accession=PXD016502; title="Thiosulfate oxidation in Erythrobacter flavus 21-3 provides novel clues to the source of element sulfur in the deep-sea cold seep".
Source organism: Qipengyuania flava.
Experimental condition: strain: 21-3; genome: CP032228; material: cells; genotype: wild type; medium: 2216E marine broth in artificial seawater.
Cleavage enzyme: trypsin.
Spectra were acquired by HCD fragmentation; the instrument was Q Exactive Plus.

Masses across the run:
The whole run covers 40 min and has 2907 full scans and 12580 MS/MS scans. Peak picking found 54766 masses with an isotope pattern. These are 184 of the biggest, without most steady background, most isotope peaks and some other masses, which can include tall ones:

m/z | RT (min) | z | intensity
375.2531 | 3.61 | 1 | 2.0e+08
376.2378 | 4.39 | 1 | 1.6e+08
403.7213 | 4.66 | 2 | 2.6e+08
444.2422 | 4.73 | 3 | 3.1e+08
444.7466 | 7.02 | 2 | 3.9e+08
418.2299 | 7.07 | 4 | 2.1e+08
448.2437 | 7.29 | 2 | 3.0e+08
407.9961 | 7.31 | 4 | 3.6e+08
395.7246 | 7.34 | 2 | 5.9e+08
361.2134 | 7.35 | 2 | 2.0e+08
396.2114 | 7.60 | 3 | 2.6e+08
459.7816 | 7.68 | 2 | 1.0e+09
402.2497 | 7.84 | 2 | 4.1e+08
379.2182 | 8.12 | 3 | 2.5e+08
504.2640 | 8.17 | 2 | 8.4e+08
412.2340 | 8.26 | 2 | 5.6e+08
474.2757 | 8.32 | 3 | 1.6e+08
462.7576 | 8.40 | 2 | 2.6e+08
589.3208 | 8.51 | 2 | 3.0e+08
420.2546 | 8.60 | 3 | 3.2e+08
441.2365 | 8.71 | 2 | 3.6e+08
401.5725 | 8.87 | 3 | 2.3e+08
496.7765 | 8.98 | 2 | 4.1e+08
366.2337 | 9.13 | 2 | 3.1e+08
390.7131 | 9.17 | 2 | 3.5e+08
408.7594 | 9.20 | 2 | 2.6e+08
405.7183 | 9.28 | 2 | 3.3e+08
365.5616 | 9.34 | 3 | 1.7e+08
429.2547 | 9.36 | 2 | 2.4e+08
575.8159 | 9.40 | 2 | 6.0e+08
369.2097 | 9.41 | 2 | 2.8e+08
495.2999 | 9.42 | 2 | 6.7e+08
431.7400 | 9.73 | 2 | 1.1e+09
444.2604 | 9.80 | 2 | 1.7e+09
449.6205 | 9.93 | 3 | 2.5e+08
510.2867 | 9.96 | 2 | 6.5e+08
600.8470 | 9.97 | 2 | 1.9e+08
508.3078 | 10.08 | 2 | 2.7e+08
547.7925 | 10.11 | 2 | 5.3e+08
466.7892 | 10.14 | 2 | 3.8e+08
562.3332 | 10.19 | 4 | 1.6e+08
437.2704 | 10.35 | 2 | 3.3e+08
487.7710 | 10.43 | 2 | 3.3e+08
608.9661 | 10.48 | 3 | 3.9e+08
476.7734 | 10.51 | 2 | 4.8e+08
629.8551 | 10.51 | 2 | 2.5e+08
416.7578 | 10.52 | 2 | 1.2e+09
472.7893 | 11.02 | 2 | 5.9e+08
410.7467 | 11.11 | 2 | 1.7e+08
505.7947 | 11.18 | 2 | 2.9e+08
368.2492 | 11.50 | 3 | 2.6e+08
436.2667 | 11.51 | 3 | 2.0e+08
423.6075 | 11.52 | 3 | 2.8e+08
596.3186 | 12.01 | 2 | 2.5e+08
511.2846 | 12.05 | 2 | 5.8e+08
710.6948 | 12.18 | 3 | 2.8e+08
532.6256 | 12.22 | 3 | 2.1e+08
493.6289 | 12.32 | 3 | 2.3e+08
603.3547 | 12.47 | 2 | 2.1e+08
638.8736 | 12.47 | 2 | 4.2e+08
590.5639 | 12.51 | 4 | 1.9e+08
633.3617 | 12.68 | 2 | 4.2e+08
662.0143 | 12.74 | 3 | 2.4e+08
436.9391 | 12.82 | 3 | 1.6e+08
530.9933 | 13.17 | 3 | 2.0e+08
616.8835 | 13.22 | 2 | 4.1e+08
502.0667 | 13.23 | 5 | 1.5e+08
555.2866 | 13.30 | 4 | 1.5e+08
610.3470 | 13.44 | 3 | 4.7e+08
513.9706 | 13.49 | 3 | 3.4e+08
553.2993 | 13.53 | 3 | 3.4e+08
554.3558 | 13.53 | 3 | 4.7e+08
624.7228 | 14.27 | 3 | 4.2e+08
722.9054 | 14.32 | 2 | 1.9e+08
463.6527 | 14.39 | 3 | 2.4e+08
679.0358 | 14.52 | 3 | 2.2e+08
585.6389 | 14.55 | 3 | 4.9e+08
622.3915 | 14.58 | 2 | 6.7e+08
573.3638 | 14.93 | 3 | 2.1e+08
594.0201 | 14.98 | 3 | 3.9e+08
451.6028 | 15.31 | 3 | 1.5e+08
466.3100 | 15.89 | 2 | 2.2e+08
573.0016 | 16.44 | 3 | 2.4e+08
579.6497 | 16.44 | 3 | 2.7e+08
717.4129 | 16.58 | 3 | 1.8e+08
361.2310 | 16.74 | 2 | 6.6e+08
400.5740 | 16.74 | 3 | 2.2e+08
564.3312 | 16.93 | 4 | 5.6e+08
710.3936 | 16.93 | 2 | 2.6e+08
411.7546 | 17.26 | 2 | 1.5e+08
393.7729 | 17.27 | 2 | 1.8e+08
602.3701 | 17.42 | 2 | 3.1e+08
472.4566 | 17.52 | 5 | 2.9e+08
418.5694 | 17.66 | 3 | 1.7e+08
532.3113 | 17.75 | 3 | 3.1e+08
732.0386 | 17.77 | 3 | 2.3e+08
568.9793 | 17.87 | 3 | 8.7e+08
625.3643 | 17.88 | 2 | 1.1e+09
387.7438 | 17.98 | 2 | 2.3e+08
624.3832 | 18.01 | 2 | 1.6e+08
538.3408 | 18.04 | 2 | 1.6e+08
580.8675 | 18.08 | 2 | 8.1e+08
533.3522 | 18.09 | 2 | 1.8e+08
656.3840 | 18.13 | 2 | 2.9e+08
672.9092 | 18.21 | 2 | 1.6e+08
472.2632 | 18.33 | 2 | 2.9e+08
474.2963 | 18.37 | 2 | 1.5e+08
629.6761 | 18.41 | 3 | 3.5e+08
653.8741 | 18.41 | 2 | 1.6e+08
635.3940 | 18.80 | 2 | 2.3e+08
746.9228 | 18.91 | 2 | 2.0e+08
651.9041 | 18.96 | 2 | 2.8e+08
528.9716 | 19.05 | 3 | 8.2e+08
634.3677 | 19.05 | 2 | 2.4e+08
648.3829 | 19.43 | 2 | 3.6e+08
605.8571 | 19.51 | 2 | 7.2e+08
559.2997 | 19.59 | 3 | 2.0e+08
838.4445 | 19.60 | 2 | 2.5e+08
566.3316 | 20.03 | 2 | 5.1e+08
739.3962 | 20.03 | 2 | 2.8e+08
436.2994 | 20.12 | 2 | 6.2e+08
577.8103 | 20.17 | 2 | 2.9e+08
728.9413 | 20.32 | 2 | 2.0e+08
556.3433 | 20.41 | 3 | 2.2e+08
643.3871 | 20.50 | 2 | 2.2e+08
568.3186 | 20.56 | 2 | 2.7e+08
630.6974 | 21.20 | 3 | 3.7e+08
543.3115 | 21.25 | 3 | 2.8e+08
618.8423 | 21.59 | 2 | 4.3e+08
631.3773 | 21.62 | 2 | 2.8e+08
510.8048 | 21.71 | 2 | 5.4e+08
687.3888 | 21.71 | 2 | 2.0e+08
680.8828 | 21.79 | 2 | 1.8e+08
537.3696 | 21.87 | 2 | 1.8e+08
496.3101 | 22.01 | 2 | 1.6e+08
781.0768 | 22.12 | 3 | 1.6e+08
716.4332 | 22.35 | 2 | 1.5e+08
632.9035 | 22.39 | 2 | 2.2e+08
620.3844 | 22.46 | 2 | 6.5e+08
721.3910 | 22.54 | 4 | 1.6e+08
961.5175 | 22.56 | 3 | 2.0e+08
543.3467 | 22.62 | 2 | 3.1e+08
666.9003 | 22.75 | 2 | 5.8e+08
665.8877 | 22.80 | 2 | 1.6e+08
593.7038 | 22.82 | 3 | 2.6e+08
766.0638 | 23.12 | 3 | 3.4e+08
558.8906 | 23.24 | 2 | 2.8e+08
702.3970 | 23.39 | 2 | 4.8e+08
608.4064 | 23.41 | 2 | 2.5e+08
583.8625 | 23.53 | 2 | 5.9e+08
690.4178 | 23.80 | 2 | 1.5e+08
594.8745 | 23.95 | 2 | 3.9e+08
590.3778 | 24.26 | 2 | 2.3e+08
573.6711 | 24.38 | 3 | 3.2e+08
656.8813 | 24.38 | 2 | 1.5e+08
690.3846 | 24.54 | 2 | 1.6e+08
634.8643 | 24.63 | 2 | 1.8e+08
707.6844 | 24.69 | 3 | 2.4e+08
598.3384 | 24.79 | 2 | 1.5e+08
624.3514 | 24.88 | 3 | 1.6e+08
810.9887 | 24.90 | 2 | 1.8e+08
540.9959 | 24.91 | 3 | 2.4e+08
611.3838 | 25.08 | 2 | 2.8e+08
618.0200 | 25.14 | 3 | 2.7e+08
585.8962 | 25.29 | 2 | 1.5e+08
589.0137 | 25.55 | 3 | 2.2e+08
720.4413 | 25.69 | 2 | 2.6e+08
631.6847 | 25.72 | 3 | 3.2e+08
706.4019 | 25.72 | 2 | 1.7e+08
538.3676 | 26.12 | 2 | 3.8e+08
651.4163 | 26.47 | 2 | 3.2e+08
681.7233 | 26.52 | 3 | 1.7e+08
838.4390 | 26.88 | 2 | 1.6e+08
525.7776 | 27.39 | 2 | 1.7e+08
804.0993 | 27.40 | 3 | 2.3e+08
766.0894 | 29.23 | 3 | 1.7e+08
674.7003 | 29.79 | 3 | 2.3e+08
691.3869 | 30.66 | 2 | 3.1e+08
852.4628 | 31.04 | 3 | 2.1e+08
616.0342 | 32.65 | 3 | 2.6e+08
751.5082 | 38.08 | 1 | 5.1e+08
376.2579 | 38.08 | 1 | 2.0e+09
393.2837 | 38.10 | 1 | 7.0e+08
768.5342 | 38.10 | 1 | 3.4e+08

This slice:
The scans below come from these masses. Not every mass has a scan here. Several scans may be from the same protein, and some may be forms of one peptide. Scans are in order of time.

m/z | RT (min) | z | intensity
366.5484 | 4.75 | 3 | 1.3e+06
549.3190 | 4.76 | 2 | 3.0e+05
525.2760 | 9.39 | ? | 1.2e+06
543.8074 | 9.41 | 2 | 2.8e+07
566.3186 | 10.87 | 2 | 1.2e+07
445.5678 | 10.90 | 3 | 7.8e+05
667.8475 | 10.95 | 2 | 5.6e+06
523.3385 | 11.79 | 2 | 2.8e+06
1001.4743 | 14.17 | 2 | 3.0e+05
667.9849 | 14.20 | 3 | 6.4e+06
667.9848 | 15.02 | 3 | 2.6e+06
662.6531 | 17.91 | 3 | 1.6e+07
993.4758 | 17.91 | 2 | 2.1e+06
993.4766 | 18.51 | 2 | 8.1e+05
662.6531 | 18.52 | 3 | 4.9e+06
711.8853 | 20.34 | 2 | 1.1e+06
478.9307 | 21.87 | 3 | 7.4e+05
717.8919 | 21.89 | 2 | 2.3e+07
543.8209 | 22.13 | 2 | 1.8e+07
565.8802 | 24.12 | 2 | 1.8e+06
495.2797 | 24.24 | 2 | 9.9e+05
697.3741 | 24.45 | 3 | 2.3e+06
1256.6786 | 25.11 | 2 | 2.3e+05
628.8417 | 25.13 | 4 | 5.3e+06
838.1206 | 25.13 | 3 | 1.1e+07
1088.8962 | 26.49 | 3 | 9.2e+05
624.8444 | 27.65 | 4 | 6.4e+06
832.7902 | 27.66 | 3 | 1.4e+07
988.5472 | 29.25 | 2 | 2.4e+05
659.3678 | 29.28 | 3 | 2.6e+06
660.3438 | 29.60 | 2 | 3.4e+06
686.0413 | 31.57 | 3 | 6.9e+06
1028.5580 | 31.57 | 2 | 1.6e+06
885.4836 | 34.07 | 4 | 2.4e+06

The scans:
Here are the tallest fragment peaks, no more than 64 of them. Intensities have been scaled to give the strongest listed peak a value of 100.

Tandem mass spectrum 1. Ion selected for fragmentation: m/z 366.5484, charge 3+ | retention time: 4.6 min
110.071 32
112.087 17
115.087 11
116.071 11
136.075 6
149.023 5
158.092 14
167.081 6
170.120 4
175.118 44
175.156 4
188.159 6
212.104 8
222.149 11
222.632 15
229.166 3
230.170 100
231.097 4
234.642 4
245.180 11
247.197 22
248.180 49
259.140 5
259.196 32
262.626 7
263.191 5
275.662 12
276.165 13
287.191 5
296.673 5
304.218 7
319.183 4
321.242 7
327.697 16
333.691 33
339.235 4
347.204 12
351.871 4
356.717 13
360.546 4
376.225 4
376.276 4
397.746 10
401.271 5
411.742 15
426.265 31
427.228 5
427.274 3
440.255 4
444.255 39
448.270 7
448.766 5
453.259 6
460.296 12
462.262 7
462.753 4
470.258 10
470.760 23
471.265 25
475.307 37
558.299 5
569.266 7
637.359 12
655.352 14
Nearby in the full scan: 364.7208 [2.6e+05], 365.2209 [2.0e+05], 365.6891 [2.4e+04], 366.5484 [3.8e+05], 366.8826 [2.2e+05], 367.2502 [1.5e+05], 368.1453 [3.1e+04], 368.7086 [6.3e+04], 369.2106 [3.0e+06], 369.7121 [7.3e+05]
Putative IDs:
  (+229.16)-GRPNPATR: 0.99
Protein: 2OG-Fe(II) oxygenase (D0Y83_05235, A0A5P6NC39, Qipengyuania flava)
Fragment ions:
112.087: Imm-R-NH3
158.092: y1-NH3
175.118: y1
222.149: b2^2+
222.632: y4^2+
230.170: whole tag
259.140: y2-NH3
259.196: a1
276.165: y2
287.191: b1
319.183: b4-NH3^2+
327.697: b4^2+
347.204: y3
360.546: precursor-H2O^3+
376.225: b5^2+
411.742: b6^2+
426.265: b2-NH3
427.228: y4-NH3
444.255: y4
453.259: b7-H2O^2+
462.262: b7^2+
558.299: y5
637.359: b4-NH3
655.352: y6

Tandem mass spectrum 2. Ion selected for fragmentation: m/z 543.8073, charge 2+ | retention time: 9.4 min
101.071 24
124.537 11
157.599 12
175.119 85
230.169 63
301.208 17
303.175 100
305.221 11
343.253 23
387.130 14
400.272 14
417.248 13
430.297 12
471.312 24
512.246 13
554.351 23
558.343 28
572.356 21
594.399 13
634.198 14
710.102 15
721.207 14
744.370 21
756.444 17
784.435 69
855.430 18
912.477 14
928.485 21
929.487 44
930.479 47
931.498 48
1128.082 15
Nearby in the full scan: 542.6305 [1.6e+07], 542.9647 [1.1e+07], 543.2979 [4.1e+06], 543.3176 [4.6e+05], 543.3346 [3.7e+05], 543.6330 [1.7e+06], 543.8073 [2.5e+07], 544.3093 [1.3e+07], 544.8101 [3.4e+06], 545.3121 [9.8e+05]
Putative IDs:
  (+229.16)-LQSPEQR: 0.75
Protein: Succinate dehydrogenase iron-sulfur subunit (sdhB, A0A3T1CJ39, Qipengyuania flava), if the peptide is right
Fragment ions:
101.071: Imm-Q
175.119: y1
230.169: whole tag
303.175: y2
343.253: b1
471.312: b2
512.246: y4-NH3
558.343: b3
756.444: a5
784.435: b5

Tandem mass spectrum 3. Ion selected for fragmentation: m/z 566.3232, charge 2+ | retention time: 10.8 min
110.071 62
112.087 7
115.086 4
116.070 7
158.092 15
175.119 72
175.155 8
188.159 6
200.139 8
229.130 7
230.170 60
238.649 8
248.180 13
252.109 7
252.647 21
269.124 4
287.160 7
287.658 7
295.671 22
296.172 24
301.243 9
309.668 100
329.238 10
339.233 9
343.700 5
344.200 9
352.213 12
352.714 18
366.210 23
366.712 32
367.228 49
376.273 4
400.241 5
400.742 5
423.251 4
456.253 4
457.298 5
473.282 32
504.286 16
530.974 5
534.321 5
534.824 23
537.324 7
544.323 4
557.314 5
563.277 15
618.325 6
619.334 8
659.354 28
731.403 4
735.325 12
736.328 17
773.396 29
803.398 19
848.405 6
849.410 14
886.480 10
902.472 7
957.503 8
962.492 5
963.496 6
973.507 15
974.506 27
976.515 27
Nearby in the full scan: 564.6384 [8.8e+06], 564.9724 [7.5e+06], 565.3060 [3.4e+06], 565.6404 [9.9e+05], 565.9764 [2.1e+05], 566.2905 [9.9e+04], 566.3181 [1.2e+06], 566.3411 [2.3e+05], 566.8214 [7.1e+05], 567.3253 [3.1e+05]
Putative IDs:
  (+229.16)-VGASDNLAR: 0.90
Protein: DNA mismatch repair protein MutS (mutS, A0A5P6N7Y7, Qipengyuania flava)
Fragment ions:
112.087: Imm-R-NH3
158.092: y1-NH3
175.119: y1
229.130: y2-NH3
230.170: whole tag
301.243: a1
329.238: b1
456.253: y4-NH3
457.298: b3
473.282: y4
544.323: b4
557.314: precursor-H2O^2+
659.354: b5
773.396: b6
803.398: y8
886.480: b7

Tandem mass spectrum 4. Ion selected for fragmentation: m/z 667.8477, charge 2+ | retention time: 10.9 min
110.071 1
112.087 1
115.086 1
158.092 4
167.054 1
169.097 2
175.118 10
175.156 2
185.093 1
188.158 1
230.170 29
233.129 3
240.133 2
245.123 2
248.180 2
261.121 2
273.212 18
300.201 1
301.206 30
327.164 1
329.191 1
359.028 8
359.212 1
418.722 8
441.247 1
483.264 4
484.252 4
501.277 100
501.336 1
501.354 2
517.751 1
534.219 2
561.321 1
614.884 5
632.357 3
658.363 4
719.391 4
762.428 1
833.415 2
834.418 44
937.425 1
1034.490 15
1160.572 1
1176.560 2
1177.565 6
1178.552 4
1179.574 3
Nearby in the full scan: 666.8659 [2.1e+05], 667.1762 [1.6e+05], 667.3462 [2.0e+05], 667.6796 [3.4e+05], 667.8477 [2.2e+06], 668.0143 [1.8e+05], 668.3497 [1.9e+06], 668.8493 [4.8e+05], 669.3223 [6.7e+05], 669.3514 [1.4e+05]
Putative IDs:
  (+229.16)-APYASDPAASR: 0.99
Protein: Deoxyguanosinetriphosphate triphosphohydrolase-like protein (D0Y83_07620, A0A5P6NAX3, Qipengyuania flava)
Fragment ions:
112.087: Imm-R-NH3
158.092: y1-NH3
169.097: internal PA
175.118: y1
230.170: whole tag
233.129: internal PY-CO
240.133: internal PAA
245.123: y2-NH3
261.121: internal PY
273.212: a1
301.206: b1
327.164: internal PAAS
483.264: y5-H2O
484.252: y5-NH3
501.277: y5
517.751: y10^2+
534.219: internal PYASD
561.321: b3
632.357: b4
719.391: b5
834.418: b6
937.425: y9
1034.490: y10
1160.572: b10

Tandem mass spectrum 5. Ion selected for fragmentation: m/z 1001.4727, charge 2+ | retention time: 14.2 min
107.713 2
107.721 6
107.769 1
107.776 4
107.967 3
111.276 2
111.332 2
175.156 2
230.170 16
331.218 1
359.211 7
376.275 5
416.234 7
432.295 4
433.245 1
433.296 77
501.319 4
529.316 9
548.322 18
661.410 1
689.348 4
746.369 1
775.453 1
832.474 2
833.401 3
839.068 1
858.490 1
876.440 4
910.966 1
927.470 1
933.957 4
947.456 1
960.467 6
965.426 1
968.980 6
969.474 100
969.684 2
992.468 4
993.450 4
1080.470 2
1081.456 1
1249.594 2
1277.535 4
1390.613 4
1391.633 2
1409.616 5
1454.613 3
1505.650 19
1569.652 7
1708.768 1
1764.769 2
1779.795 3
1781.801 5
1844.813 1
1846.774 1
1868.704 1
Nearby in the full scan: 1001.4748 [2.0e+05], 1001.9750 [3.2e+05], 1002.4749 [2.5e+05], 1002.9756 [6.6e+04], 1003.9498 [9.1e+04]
Putative IDs:
  (+229.16)-EGIC(+57.02)GSC(+57.02)SM(+15.99)NLN(+0.98)GK(+229.16): 0.99
Protein: Succinate dehydrogenase iron-sulfur subunit (sdhB, A0A3T1CJ39, Qipengyuania flava)
Fragment ions:
230.170: whole tag
331.218: a1
359.211: b1
376.275: y1
416.234: b2
433.296: y2
501.319: a3
529.316: b3
548.322: y3
661.410: y4
689.348: b4
746.369: b5
775.453: y5
833.401: b6
858.490: y6-CH4SO
969.474: precursor-CH4SO^2+
992.468: precursor-H2O^2+
1080.470: b8
1277.535: b10-CH4SO
1454.613: b11
1505.650: b12-CH4SO
1569.652: b12

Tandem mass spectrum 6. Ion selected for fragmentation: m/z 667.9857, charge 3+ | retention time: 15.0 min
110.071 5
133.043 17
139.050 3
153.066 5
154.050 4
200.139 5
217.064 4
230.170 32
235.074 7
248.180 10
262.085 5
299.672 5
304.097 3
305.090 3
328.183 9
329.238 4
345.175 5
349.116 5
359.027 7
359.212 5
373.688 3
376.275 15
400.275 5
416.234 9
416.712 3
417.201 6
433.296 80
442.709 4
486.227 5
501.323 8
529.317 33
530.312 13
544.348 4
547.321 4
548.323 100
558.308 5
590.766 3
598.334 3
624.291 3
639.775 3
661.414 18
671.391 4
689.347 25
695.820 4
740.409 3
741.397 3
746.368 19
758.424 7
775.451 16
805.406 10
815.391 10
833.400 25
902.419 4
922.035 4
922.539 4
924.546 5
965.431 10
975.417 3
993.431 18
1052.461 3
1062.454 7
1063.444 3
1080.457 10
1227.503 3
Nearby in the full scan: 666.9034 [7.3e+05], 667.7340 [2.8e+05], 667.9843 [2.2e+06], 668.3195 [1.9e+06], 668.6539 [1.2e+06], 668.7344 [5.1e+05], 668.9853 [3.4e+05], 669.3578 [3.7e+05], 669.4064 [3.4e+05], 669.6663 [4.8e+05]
Same neutral mass as scan 5, in a different charge state. The peaks in common include that scan's b4, b5, b6, b8, y1, y2, y3 and y5.
Putative IDs:
  (+229.16)-EGIC(+57.02)GSC(+57.02)SM(+15.99)NLN(+0.98)GK(+229.16): 0.99
Protein: Succinate dehydrogenase iron-sulfur subunit (sdhB, A0A3T1CJ39, Qipengyuania flava)
Fragment ions:
133.043: Imm-C(cam)
217.064: internal SM(+15.99)-H2O
230.170: whole tag
235.074: internal SM(+15.99)
262.085: internal M(+15.99)N
305.090: internal C(+57.02)GS
349.116: internal SM(+15.99)N
359.212: b1
376.275: y1
416.234: b2
433.296: y2
501.323: a3
529.317: b3
530.312: y3-H2O
548.323: y3
689.347: b4
746.368: b5
758.424: y5-NH3
775.451: y5
805.406: a6
815.391: b6-H2O
833.400: b6
965.431: a7
975.417: b7-H2O
993.431: b7
1052.461: a8
1062.454: b8-H2O
1080.457: b8
1227.503: b9

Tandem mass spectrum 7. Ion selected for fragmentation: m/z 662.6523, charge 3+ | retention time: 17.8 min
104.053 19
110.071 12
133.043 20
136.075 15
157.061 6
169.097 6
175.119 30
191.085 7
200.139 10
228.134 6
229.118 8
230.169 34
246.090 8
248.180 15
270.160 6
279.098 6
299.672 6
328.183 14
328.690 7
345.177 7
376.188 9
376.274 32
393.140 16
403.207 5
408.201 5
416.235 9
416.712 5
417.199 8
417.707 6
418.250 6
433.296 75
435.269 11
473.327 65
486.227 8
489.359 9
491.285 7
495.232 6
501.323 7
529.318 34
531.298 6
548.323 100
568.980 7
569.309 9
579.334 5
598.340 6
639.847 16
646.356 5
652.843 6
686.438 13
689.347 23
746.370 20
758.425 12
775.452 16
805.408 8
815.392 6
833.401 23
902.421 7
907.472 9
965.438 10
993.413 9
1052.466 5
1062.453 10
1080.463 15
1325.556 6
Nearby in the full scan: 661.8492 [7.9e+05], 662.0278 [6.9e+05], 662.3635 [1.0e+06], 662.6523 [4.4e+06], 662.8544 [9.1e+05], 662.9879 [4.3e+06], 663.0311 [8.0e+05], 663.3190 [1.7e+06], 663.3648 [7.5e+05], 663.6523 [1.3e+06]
Against scan 5, this peptide measures about 16.00 Da lighter. The peaks in common include that scan's b4, b5, b6, b8, y1, y2, y3 and y5.
Putative IDs:
  (+229.16)-EGIC(+57.02)GSC(+57.02)SMNLN(+0.98)GK(+229.16): 0.99
Protein: Succinate dehydrogenase iron-sulfur subunit (sdhB, A0A3T1CJ39, Qipengyuania flava)
Fragment ions:
104.053: Imm-M
133.043: Imm-C(cam)
200.139: internal NL-CO
228.134: internal NL
229.118: internal LN(+0.98)
230.169: whole tag
246.090: internal MN
376.274: y1
416.235: b2
433.296: y2
501.323: a3
529.318: b3
531.298: y3-NH3
548.323: y3
689.347: b4
746.370: b5
758.425: y5-NH3
775.452: y5
805.408: a6
815.392: b6-H2O
833.401: b6
1052.466: a8
1062.453: b8-H2O
1080.463: b8
1325.556: b10

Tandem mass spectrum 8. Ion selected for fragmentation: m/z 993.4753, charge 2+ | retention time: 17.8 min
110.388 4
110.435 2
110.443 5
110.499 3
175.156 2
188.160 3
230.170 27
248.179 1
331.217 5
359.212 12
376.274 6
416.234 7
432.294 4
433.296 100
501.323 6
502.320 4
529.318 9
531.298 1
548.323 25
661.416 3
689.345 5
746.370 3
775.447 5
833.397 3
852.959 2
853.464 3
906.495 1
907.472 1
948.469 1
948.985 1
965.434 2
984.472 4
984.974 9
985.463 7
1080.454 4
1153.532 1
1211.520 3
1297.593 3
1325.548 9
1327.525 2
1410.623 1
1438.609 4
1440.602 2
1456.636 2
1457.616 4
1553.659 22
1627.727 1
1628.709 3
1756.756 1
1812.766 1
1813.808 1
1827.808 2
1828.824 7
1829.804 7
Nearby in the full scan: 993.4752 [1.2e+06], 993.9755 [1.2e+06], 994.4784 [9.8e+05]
Same neutral mass as scan 7, at another charge and at about the same time. Shared peaks include scan 7's b5, b6, b8, b10, y1, y2, y3 and y5.
Putative IDs:
  (+229.16)-EGIC(+57.02)GSC(+57.02)SMNLN(+0.98)GK(+229.16): 0.99
Protein: Succinate dehydrogenase iron-sulfur subunit (sdhB, A0A3T1CJ39, Qipengyuania flava)
Fragment ions:
230.170: whole tag
331.217: a1
359.212: b1
376.274: y1
416.234: b2
433.296: y2
501.323: a3
529.318: b3
531.298: y3-NH3
548.323: y3
661.416: y4
689.345: b4
746.370: b5
775.447: y5
833.397: b6
906.495: y6
984.472: precursor-H2O^2+
984.974: precursor-NH3^2+
1080.454: b8
1153.532: y8
1211.520: b9
1297.593: y10
1325.548: b10
1438.609: b11
1440.602: y11-NH3
1457.616: y11
1553.659: b12
1627.727: y13

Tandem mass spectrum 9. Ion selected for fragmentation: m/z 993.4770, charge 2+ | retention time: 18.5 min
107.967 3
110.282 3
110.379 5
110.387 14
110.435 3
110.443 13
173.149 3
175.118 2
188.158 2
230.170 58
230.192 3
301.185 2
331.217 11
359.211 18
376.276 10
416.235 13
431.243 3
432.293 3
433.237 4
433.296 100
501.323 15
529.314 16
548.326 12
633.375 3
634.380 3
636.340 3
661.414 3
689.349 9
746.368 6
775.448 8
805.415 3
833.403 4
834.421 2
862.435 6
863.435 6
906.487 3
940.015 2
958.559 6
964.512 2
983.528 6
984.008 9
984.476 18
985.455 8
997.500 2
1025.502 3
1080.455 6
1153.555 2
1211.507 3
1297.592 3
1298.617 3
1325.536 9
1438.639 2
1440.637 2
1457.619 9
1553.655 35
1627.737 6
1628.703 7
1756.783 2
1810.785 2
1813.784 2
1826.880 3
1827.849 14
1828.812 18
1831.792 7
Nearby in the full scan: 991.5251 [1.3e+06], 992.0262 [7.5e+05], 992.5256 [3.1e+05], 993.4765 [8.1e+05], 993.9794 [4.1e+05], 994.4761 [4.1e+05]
The same precursor as scan 8. Shared peaks include that scan's y3, y4, y5, y6, y8, y10, y11 and y13.
Putative IDs:
  (+229.16)-EGIC(+57.02)GSC(+57.02)SMNLN(+0.98)GK(+229.16): 0.99
Protein: Succinate dehydrogenase iron-sulfur subunit (sdhB, A0A3T1CJ39, Qipengyuania flava)
Fragment ions:
230.170: whole tag
331.217: a1
359.211: b1
376.276: y1
416.235: b2
433.296: y2
501.323: a3
529.314: b3
548.326: y3
661.414: y4
689.349: b4
746.368: b5
775.448: y5
833.403: b6
906.487: y6
984.476: precursor-H2O^2+
1080.455: b8
1153.555: y8
1211.507: b9
1297.592: y10
1325.536: b10
1438.639: b11
1440.637: y11-NH3
1457.619: y11
1553.655: b12
1627.737: y13

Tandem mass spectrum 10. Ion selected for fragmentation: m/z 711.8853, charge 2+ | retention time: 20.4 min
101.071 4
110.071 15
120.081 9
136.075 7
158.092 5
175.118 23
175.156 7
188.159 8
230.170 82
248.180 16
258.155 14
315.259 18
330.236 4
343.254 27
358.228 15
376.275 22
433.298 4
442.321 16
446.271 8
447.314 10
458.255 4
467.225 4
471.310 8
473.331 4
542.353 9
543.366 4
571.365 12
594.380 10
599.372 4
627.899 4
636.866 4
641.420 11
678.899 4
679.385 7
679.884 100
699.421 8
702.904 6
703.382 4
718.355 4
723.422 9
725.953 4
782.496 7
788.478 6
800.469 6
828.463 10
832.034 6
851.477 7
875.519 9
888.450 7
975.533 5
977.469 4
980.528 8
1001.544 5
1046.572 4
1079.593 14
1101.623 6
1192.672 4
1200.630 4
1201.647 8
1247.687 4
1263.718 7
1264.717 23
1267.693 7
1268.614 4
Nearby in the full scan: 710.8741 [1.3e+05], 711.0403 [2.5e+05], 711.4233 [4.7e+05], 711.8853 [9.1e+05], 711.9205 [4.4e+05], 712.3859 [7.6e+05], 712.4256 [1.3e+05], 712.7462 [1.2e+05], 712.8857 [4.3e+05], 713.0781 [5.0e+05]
Putative IDs:
  (+229.16)-QLAVFSPEM(+15.99)R: 0.99
Protein: Deoxyguanosinetriphosphate triphosphohydrolase-like protein (D0Y83_07620, A0A5P6NAX3, Qipengyuania flava)
Fragment ions:
101.071: Imm-Q
120.081: Imm-F
158.092: y1-NH3
175.118: y1
230.170: whole tag
258.155: y2-CH4SO
330.236: a1
358.228: b1
471.310: b2
542.353: b3
641.420: b4
679.884: precursor-CH4SO^2+
703.382: precursor-NH3^2+
718.355: y6-CH4SO
788.478: b5
875.519: b6
1001.544: y9-CH4SO
1101.623: b8
Probable co-eluting peptide: (+229.16)-IVEQEFAK(+229.16) (2+), giving y1 376.275, b2 442.321, y2 447.314, b3 571.365, y3 594.380, b4 699.421, y4 723.422, b5 828.463, y5 851.477, b6 975.533, y6 980.528, b7 1046.572, y7 1079.593

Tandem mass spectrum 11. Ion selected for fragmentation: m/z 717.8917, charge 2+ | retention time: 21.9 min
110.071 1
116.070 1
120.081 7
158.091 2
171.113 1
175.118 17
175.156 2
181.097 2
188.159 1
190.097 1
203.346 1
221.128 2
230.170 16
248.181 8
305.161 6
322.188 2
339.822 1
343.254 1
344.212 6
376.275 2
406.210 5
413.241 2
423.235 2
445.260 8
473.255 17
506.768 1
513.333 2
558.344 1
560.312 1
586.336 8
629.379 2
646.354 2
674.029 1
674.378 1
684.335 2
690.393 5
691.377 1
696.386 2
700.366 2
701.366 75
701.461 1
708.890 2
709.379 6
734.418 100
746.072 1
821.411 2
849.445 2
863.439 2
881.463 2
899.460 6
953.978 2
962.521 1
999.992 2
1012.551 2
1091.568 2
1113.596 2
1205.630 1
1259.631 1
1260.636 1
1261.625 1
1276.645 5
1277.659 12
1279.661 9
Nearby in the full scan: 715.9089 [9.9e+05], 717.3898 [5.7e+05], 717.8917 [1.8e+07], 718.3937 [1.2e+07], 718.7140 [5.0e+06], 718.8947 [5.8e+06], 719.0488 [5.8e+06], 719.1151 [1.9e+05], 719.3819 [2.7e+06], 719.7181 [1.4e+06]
Putative IDs:
  (+229.16)-NEIDPTLTFR: 0.99
Protein: Succinate dehydrogenase iron-sulfur subunit (sdhB, A0A3T1CJ39, Qipengyuania flava)
Fragment ions:
120.081: Imm-F
158.091: y1-NH3
175.118: y1
230.170: whole tag
305.161: y2-NH3
322.188: y2
344.212: b1
406.210: y3-NH3
413.241: internal PTLT
423.235: y3
445.260: a2
473.255: b2
558.344: a3
586.336: b3
684.335: b4-NH3
701.366: b4
708.890: precursor-H2O^2+
709.379: precursor-NH3^2+
734.418: y6
849.445: y7
881.463: b6-H2O
899.460: b6
962.521: y8
1012.551: b7
1091.568: y9
1113.596: b8

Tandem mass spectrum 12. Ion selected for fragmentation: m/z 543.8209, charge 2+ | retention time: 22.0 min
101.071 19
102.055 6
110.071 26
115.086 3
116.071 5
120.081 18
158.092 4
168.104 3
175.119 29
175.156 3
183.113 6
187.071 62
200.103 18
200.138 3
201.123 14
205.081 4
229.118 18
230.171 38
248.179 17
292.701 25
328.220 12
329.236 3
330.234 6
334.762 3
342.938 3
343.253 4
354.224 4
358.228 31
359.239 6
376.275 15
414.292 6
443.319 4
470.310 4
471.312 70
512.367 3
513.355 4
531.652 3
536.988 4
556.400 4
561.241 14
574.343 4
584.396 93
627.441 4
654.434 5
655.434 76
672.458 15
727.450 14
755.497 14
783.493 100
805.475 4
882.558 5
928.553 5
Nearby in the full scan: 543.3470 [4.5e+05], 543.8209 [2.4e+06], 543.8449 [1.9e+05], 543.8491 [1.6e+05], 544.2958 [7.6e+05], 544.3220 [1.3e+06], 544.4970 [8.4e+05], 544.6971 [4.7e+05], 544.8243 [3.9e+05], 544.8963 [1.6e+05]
Putative IDs:
  (+229.16)-QLLAQVEG: 0.85
Protein: Citryl-CoA lyase (EKJ_24800, A0A3T1CL30, Qipengyuania flava)
Fragment ions:
101.071: Imm-Q
102.055: Imm-E
187.071: y2-H2O
200.103: internal AQ
201.123: internal VE-CO
205.081: y2
229.118: internal VE
230.171: whole tag
330.234: a1
358.228: b1
443.319: a2
471.312: b2
556.400: a3
584.396: b3
627.441: a4
655.434: b4
755.497: a5
783.493: b5
882.558: b6

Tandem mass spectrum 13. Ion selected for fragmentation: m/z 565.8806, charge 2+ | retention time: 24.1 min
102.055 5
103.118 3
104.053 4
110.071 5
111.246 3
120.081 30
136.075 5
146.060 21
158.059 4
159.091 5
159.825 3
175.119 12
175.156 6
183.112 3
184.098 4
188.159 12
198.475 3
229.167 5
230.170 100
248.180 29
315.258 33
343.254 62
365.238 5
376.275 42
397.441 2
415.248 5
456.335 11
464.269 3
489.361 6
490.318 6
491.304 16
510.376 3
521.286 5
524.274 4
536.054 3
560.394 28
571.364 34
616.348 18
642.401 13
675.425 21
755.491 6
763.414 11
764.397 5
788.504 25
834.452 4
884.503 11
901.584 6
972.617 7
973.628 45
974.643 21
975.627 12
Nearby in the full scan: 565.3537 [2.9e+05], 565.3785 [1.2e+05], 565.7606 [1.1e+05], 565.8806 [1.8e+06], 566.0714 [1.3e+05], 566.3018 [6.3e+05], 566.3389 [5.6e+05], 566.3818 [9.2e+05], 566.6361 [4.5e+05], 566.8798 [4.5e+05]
Putative IDs: unassigned

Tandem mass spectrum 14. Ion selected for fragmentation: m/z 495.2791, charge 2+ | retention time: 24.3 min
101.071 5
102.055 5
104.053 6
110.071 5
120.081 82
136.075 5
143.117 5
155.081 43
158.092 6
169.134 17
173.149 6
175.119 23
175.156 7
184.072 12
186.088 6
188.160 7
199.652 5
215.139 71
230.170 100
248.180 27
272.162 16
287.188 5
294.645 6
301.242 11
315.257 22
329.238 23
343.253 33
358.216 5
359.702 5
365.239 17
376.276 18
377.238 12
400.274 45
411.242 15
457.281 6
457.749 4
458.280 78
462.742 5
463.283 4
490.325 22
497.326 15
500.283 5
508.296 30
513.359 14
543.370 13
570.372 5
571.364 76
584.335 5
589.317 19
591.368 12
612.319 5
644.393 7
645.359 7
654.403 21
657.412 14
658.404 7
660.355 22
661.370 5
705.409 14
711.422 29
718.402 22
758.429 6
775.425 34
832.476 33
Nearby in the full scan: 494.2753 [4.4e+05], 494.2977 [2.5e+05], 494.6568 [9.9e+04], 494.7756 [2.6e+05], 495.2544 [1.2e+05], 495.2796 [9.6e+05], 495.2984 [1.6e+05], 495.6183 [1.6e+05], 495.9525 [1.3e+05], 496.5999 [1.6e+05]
Putative IDs:
  (+229.16)-LDIM(+15.99)GPV: 0.98
Protein: ABC transporter ATP-binding protein (D0Y83_00305, A0A5P6N7C8, Qipengyuania flava)
Fragment ions:
104.053: Imm-M
215.139: y2
230.170: whole tag
272.162: y3
315.257: a1
343.253: b1
458.280: b2
463.283: precursor-CH4SO^2+
543.370: a3
571.364: b3
654.403: b4-CH4SO
711.422: b5-CH4SO
718.402: b4
775.425: b5

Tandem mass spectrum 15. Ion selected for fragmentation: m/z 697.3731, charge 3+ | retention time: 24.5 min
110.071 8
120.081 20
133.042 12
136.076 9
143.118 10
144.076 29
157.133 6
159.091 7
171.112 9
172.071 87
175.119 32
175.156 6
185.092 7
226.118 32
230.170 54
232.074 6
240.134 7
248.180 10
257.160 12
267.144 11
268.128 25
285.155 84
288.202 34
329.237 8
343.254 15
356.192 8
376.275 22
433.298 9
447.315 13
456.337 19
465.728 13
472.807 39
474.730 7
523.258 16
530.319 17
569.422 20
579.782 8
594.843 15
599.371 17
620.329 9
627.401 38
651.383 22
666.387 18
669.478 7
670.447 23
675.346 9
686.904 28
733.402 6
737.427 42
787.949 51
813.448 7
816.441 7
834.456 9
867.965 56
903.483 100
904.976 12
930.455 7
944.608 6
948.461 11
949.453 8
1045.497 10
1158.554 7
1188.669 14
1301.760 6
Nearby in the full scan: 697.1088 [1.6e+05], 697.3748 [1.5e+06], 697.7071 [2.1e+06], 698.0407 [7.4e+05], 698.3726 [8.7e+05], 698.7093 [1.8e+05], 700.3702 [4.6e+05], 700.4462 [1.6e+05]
Putative IDs:
  NGLAC(+57.02)TTAIEDLK(+229.16)GEIR: 0.99
Protein: Succinate dehydrogenase iron-sulfur subunit (sdhB, A0A3T1CJ39, Qipengyuania flava)
Fragment ions:
133.042: Imm-C(cam)
143.118: internal GL-CO
144.076: a2
171.112: internal GL
172.071: b2
175.119: y1
230.170: whole tag
232.074: internal AC(+57.02)
257.160: a3
267.144: b3-H2O
268.128: b3-NH3
285.155: b3
288.202: y2
356.192: b4
472.807: y6^2+
530.319: y7^2+
594.843: y8^2+
651.383: y9^2+
686.904: y10^2+
737.427: y11^2+
787.949: y12^2+
867.965: y13^2+
903.483: y14^2+
944.608: y6
1188.669: y8
1301.760: y9

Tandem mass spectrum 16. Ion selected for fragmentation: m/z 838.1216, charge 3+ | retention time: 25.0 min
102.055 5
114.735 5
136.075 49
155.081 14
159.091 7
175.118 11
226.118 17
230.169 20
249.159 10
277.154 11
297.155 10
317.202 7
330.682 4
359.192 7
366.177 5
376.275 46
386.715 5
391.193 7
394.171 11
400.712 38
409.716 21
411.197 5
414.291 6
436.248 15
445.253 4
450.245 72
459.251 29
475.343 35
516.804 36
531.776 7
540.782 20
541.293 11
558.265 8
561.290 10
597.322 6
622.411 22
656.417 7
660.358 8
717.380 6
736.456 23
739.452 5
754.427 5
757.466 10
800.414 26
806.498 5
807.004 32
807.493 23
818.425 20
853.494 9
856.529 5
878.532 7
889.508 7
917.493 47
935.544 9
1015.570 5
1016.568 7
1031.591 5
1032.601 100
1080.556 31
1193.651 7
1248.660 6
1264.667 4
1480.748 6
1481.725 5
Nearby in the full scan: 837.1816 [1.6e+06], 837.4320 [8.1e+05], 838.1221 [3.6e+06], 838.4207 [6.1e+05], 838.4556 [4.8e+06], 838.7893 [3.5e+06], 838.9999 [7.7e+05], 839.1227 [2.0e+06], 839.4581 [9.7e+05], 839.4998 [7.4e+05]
Putative IDs:
  (+229.16)-SPM(+15.99)VGTVYLASEPGAANFVK(+229.16): 0.99
Protein: Biotin carboxyl carrier protein of acetyl-CoA carboxylase (D0Y83_08320, A0A222EVZ6, Qipengyuania flava)
Fragment ions:
102.055: Imm-E
136.075: Imm-Y
155.081: internal PG
226.118: internal PGA
230.169: whole tag
249.159: internal YL-CO
277.154: internal YL
297.155: internal PGAA
317.202: b1
376.275: y1
411.197: internal PGAAN
475.343: y2
516.804: y8^2+
558.265: internal PGAANF
561.290: b3
622.411: y3
660.358: b4
717.380: b5
736.456: y4
754.427: b6-CH4SO
800.414: b6-H2O
807.493: y5
818.425: b6
853.494: b7-CH4SO
878.532: y6
917.493: b7
935.544: y7
1015.570: y8-NH3
1032.601: y8
1080.556: b8
1193.651: b9
1248.660: y10
1264.667: b10
1480.748: b12

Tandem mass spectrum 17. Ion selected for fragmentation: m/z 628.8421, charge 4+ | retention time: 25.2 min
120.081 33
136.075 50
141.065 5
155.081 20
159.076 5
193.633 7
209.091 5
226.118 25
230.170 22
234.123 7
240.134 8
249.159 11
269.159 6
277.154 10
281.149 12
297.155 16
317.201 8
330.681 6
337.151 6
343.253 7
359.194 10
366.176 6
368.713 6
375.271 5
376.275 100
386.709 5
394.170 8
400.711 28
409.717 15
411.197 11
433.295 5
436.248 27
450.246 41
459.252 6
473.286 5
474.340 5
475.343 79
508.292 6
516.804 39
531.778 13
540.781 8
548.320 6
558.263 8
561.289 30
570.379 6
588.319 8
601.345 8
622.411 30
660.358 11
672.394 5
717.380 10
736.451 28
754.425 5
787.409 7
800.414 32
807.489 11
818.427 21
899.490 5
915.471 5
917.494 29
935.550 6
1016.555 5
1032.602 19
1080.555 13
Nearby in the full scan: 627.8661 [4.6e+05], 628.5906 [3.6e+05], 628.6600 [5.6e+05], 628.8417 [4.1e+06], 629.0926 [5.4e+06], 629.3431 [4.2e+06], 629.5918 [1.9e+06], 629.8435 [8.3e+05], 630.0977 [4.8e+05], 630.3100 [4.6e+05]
The same neutral mass as scan 16, at another charge and at about the same time. Shared peaks include scan 16's y1, y2, y3, y4, y5, y7, y8 and y8^2+.
Putative IDs:
  (+229.16)-SPM(+15.99)VGTVYLASEPGAANFVK(+229.16): 0.99
Protein: Biotin carboxyl carrier protein of acetyl-CoA carboxylase (D0Y83_08320, A0A222EVZ6, Qipengyuania flava)
Fragment ions:
120.081: Imm-F
136.075: Imm-Y
141.065: internal GT-H2O
155.081: internal PG
159.076: internal GT
226.118: internal PGA
230.170: whole tag
249.159: internal YL-CO
277.154: internal YL
297.155: internal PGAA
317.201: b1
376.275: y1
411.197: internal PGAAN
475.343: y2
508.292: y8-NH3^2+
516.804: y8^2+
558.263: internal PGAANF
561.289: b3
622.411: y3
660.358: b4
717.380: b5
736.451: y4
754.425: b6-CH4SO
800.414: b6-H2O
807.489: y5
818.427: b6
899.490: b7-H2O
917.494: b7
935.550: y7
1016.555: b8-CH4SO
1032.602: y8
1080.555: b8

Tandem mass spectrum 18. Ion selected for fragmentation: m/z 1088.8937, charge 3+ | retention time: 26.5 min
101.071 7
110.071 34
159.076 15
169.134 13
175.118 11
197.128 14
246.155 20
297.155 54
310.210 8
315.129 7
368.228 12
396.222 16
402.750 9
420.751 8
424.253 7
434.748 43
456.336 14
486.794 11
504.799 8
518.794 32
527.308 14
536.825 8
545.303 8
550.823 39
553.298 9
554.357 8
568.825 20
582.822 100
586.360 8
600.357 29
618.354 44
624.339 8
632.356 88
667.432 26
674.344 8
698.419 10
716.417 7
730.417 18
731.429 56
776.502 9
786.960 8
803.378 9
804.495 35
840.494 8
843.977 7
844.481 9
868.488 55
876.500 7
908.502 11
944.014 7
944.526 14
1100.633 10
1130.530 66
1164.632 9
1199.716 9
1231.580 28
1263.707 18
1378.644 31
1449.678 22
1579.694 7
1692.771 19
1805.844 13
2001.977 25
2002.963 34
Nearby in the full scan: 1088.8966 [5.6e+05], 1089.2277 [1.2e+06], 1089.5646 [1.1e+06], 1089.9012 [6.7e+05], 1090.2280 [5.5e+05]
Putative IDs:
  (+229.16)-GM(+15.99)LAIHPAQVPVINEAFTPTEEEVAEAR: 0.99
Protein: Citryl-CoA lyase (EKJ_24800, A0A3T1CL30, Qipengyuania flava)
Fragment ions:
101.071: Imm-Q
110.071: Imm-H
169.134: internal VP-CO
175.118: y1
197.128: internal VP
246.155: y2
297.155: internal PAQ
310.210: internal PVI
315.129: internal NEA
396.222: internal PAQV
424.253: internal QVPV
434.748: b6^2+
518.794: b8^2+
545.303: y5
553.298: internal PVINE
582.822: b9^2+
632.356: b10^2+
667.432: b5-CH4SO
674.344: y6
730.417: b12^2+
731.429: b5
786.960: b13^2+
804.495: b6-CH4SO
840.494: a6
843.977: b14^2+
844.481: b14^2+ 13C
868.488: b6
908.502: b15^2+
944.014: b16^2+
1100.633: b9-CH4SO
1130.530: y10
1164.632: b9
1231.580: y11
1263.707: b10
1378.644: y12
1449.678: y13
1692.771: y15
1805.844: y16
2001.977: y18

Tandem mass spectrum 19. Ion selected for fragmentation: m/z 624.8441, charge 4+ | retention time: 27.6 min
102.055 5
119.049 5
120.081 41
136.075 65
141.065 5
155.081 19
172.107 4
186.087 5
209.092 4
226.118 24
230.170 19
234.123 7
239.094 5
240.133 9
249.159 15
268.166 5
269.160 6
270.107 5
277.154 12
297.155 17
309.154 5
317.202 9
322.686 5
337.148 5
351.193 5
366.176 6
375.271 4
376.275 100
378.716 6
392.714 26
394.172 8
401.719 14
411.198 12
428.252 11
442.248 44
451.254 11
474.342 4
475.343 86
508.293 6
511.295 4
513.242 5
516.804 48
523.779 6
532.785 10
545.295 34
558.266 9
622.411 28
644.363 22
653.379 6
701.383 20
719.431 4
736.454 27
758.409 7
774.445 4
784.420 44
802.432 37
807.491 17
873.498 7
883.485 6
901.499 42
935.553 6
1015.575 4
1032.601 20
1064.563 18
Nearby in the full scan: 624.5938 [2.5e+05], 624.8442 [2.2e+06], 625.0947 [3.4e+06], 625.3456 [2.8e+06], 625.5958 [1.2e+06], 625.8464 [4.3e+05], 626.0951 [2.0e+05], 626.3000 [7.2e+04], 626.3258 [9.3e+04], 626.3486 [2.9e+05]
Against scan 17, this peptide measures about 15.99 Da lighter. Shared peaks include that scan's y1, y2, y3, y4, y5, y7, y8 and y8^2+. Moved by the same mass: scan 17's b3 to 545.295, b4 to 644.363, b5 to 701.383, b6 to 802.432, b7 to 901.499.
Putative IDs:
  (+229.16)-SPMVGTVYLASEPGAANFVK(+229.16): 0.99
Protein: Biotin carboxyl carrier protein of acetyl-CoA carboxylase (D0Y83_08320, A0A222EVZ6, Qipengyuania flava)
Fragment ions:
102.055: Imm-E
120.081: Imm-F
136.075: Imm-Y
155.081: internal PG
186.087: internal AN
226.118: internal PGA
230.170: whole tag
249.159: internal YL-CO
277.154: internal YL
297.155: internal PGAA
317.202: b1
376.275: y1
411.198: internal PGAAN
475.343: y2
508.293: y8-NH3^2+
516.804: y8^2+
545.295: b3
558.266: internal PGAANF
622.411: y3
644.363: b4
701.383: b5
719.431: y4-NH3
736.454: y4
784.420: b6-H2O
802.432: b6
807.491: y5
883.485: b7-H2O
901.499: b7
935.553: y7
1015.575: y8-NH3
1032.601: y8
1064.563: b8

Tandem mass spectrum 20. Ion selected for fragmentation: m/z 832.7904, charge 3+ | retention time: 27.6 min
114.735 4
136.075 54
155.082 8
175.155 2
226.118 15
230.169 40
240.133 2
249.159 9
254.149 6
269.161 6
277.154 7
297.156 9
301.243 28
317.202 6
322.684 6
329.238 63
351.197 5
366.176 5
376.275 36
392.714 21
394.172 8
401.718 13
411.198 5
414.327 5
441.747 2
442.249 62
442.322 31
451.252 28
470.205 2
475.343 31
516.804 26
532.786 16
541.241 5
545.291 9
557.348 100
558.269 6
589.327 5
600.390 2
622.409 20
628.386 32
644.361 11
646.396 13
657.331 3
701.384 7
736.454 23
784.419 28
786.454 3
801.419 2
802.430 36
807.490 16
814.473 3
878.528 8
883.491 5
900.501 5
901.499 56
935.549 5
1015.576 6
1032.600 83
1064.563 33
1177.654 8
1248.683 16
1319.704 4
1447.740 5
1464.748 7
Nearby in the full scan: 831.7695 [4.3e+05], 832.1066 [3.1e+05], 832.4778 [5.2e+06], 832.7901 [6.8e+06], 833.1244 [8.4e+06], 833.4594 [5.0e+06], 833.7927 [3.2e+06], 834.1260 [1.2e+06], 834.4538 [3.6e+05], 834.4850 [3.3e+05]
The same neutral mass as scan 19, in a different charge state and at about the same time. Recurring here: that scan's y1, y2, y3, y4, y5, y7, y8 and y8^2+.
Putative IDs:
  (+229.16)-SPMVGTVYLASEPGAANFVK(+229.16): 0.99
Protein: Biotin carboxyl carrier protein of acetyl-CoA carboxylase (D0Y83_08320, A0A222EVZ6, Qipengyuania flava)
Fragment ions:
136.075: Imm-Y
155.082: internal PG
226.118: internal PGA
230.169: whole tag
249.159: internal YL-CO
277.154: internal YL
297.156: internal PGAA
317.202: b1
376.275: y1
411.198: internal PGAAN
475.343: y2
516.804: y8^2+
545.291: b3
558.269: internal PGAANF
622.409: y3
644.361: b4
701.384: b5
736.454: y4
784.419: b6-H2O
802.430: b6
807.490: y5
878.528: y6
883.491: b7-H2O
901.499: b7
935.549: y7
1015.576: y8-NH3
1032.600: y8
1064.563: b8
1177.654: b9
1248.683: b10
1319.704: y11
1464.748: b12

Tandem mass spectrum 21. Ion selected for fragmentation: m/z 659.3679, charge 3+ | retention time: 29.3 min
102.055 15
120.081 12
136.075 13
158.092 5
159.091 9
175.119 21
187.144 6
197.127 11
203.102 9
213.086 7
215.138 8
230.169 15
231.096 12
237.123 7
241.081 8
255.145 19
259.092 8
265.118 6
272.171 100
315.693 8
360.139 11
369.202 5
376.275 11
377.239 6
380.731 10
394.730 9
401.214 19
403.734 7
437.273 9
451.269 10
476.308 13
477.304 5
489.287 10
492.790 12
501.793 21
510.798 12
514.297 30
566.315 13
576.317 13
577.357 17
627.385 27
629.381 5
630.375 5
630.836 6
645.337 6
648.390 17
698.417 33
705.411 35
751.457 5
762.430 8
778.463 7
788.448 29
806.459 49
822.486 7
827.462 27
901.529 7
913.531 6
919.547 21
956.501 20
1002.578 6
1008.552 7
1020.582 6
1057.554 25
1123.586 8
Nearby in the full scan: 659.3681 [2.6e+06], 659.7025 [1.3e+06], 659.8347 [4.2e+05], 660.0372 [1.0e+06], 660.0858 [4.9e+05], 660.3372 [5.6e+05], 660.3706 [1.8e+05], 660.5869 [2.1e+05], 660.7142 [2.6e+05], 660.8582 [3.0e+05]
Putative IDs:
  (+229.16)-FVTAGTLTEEALLEPR: 0.99
Protein: DNA mismatch repair protein MutS (mutS, A0A5P6N7Y7, Qipengyuania flava)
Fragment ions:
102.055: Imm-E
120.081: Imm-F
158.092: y1-NH3
175.119: y1
187.144: internal TL-CO
197.127: internal TL-H2O
203.102: internal TE-CO
213.086: internal TE-H2O
215.138: internal TL
230.169: whole tag
231.096: internal TE
241.081: internal EE-H2O
255.145: y2-NH3
259.092: internal EE
272.171: y2
360.139: internal TEE
377.239: b1
401.214: y3
476.308: b2
514.297: y4
577.357: b3
627.385: y5
630.375: b4-H2O
648.390: b4
698.417: y6
705.411: b5
778.463: a6
788.448: b6-H2O
806.459: b6
827.462: y7
901.529: b7-H2O
919.547: b7
956.501: y8
1002.578: b8-H2O
1020.582: b8
1057.554: y9

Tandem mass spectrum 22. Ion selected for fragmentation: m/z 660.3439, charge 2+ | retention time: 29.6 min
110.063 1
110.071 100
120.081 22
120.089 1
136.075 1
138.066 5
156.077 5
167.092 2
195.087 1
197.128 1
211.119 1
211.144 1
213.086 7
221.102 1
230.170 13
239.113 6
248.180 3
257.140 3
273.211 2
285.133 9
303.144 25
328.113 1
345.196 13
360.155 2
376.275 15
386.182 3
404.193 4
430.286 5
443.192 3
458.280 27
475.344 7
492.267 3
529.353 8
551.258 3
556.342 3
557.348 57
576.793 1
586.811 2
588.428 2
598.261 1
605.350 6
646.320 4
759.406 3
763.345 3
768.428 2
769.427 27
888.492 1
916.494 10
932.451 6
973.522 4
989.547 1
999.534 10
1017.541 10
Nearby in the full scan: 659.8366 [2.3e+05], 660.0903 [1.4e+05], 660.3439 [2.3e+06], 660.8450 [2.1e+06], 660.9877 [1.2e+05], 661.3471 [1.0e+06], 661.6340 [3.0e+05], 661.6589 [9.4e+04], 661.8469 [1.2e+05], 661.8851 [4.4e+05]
Putative IDs:
  (+229.16)-DLVPDFTHF: 0.99
Protein: Succinate dehydrogenase iron-sulfur subunit (sdhB, A0A3T1CJ39, Qipengyuania flava)
Fragment ions:
110.071: Imm-H
120.081: Imm-F
197.128: internal VP
211.119: internal TH-CO
213.086: internal PD
221.102: internal TH-H2O
230.170: whole tag
239.113: internal TH
285.133: y2-H2O
303.144: y2
345.196: b1
360.155: internal PDF
386.182: y3-H2O
404.193: y3
430.286: a2
458.280: b2
529.353: a3
551.258: y4
557.348: b3
598.261: internal PDFTH
763.345: y6
769.427: b5
916.494: b6
989.547: a7
999.534: b7-H2O
1017.541: b7

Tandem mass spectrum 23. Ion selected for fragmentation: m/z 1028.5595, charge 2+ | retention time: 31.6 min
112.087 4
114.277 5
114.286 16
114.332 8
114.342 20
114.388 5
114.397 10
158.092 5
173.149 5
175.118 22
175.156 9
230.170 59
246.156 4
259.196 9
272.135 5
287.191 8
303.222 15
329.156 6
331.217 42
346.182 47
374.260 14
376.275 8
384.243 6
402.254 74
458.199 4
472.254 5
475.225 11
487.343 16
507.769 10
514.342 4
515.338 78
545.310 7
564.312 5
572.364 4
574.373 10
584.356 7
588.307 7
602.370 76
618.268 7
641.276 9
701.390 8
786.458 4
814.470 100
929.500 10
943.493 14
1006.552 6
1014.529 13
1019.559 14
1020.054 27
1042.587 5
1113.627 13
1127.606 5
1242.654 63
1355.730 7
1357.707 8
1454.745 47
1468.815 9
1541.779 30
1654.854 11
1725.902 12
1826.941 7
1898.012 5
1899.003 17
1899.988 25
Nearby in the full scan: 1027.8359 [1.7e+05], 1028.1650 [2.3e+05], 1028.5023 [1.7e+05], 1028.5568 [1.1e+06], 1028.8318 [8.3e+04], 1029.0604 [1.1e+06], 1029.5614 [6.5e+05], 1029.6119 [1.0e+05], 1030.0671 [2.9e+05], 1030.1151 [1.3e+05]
Putative IDs:
  (+229.16)-TALSPDEALDLLIEGNR: 0.99
Protein: Carbonic anhydrase (EKJ_15380, A0A3T1CI90, Qipengyuania flava)
Fragment ions:
112.087: Imm-R-NH3
158.092: y1-NH3
175.118: y1
230.170: whole tag
272.135: y2-NH3
303.222: a1
329.156: y3-NH3
331.217: b1
346.182: y3
374.260: a2
384.243: b2-H2O
402.254: b2
458.199: y4-NH3
475.225: y4
487.343: a3
515.338: b3
574.373: a4
584.356: b4-H2O
588.307: y5
602.370: b4
641.276: internal PDEALD
701.390: y6
814.470: y7
929.500: y8
943.493: b7
1014.529: b8
1019.559: precursor-H2O^2+
1020.054: precursor-NH3^2+
1042.587: y9
1113.627: y10
1127.606: b9
1355.730: b11
1357.707: y12
1454.745: y13
1468.815: b12
1541.779: y14
1654.854: y15
1725.902: y16

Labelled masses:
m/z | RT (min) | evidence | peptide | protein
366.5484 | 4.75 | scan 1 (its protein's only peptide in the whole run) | (+229.16)-GRPNPATR | 2OG-Fe(II) oxygenase (A0A5P6NC39) (rests on one peptide)
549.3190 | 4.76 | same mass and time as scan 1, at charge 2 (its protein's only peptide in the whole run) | (+229.16)-GRPNPATR | 2OG-Fe(II) oxygenase (A0A5P6NC39) (rests on one peptide)
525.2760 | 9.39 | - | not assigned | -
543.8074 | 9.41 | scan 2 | (+229.16)-LQSPEQR (uncertain) | sdhB, if the peptide is right
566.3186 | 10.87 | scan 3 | (+229.16)-VGASDNLAR | mutS
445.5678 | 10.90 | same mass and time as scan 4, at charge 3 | (+229.16)-APYASDPAASR | Deoxyguanosinetriphosphate triphosphohydrolase-like protein (A0A5P6NAX3)
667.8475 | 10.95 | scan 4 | (+229.16)-APYASDPAASR | Deoxyguanosinetriphosphate triphosphohydrolase-like protein (A0A5P6NAX3)
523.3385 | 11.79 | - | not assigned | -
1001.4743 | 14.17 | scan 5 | (+229.16)-EGIC(+57.02)GSC(+57.02)SM(+15.99)NLN(+0.98)GK(+229.16) | sdhB
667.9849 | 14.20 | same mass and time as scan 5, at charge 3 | (+229.16)-EGIC(+57.02)GSC(+57.02)SM(+15.99)NLN(+0.98)GK(+229.16) | sdhB
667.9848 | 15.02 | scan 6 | (+229.16)-EGIC(+57.02)GSC(+57.02)SM(+15.99)NLN(+0.98)GK(+229.16) | sdhB
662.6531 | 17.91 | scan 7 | (+229.16)-EGIC(+57.02)GSC(+57.02)SMNLN(+0.98)GK(+229.16) | sdhB
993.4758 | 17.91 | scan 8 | (+229.16)-EGIC(+57.02)GSC(+57.02)SMNLN(+0.98)GK(+229.16) | sdhB
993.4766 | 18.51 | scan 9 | (+229.16)-EGIC(+57.02)GSC(+57.02)SMNLN(+0.98)GK(+229.16) | sdhB
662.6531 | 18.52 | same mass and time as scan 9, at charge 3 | (+229.16)-EGIC(+57.02)GSC(+57.02)SMNLN(+0.98)GK(+229.16) | sdhB
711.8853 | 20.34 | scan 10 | (+229.16)-QLAVFSPEM(+15.99)R | Deoxyguanosinetriphosphate triphosphohydrolase-like protein (A0A5P6NAX3)
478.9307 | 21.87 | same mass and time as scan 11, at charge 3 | (+229.16)-NEIDPTLTFR | sdhB
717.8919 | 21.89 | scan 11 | (+229.16)-NEIDPTLTFR | sdhB
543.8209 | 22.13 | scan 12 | (+229.16)-QLLAQVEG | Citryl-CoA lyase (A0A3T1CL30)
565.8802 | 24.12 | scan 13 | not assigned | -
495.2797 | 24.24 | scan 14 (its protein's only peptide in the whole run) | (+229.16)-LDIM(+15.99)GPV | ABC transporter ATP-binding protein (A0A5P6N7C8) (rests on one peptide)
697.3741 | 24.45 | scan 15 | NGLAC(+57.02)TTAIEDLK(+229.16)GEIR | sdhB
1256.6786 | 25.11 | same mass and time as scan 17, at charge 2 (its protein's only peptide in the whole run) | (+229.16)-SPM(+15.99)VGTVYLASEPGAANFVK(+229.16) | Biotin carboxyl carrier protein of acetyl-CoA carboxylase (A0A222EVZ6) (rests on one peptide)
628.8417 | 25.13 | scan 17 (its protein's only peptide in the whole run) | (+229.16)-SPM(+15.99)VGTVYLASEPGAANFVK(+229.16) | Biotin carboxyl carrier protein of acetyl-CoA carboxylase (A0A222EVZ6) (rests on one peptide)
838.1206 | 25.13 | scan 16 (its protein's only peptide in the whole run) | (+229.16)-SPM(+15.99)VGTVYLASEPGAANFVK(+229.16) | Biotin carboxyl carrier protein of acetyl-CoA carboxylase (A0A222EVZ6) (rests on one peptide)
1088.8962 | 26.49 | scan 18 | (+229.16)-GM(+15.99)LAIHPAQVPVINEAFTPTEEEVAEAR | Citryl-CoA lyase (A0A3T1CL30)
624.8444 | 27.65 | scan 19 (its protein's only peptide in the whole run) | (+229.16)-SPMVGTVYLASEPGAANFVK(+229.16) | Biotin carboxyl carrier protein of acetyl-CoA carboxylase (A0A222EVZ6) (rests on one peptide)
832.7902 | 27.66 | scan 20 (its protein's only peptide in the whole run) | (+229.16)-SPMVGTVYLASEPGAANFVK(+229.16) | Biotin carboxyl carrier protein of acetyl-CoA carboxylase (A0A222EVZ6) (rests on one peptide)
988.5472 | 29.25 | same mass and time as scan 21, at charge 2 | (+229.16)-FVTAGTLTEEALLEPR | mutS
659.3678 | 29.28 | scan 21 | (+229.16)-FVTAGTLTEEALLEPR | mutS
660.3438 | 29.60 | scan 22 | (+229.16)-DLVPDFTHF | sdhB
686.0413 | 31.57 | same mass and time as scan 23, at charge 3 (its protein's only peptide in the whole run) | (+229.16)-TALSPDEALDLLIEGNR | Carbonic anhydrase (A0A3T1CI90) (rests on one peptide)
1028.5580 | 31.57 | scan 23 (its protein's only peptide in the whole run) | (+229.16)-TALSPDEALDLLIEGNR | Carbonic anhydrase (A0A3T1CI90) (rests on one peptide)
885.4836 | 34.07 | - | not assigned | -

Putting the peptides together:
- Scans 3 and 21: 2 peptides of DNA mismatch repair protein MutS (mutS, A0A5P6N7Y7, Qipengyuania flava). These scans cover residues 120-135 and 668-676 of its 874 residues.
- Scans 4 and 10: 2 peptides of Deoxyguanosinetriphosphate triphosphohydrolase-like protein (D0Y83_07620, A0A5P6NAX3, Qipengyuania flava). These scans cover residues 4-14 and 283-292 of its 386 residues.
- Scans 5, 6, 7, 8, 9, 11, 15 and 22: 4 peptides of Succinate dehydrogenase iron-sulfur subunit (sdhB, A0A3T1CJ39, Qipengyuania flava). These scans cover residues 68-77, 82-112 and 124-132 of its 260 residues. Scan 2 may belong here too.
- Scans 12 and 18: 2 peptides of Citryl-CoA lyase (EKJ_24800, A0A3T1CL30, Qipengyuania flava). These scans cover residues 231-258 and 290-297 of its 297 residues.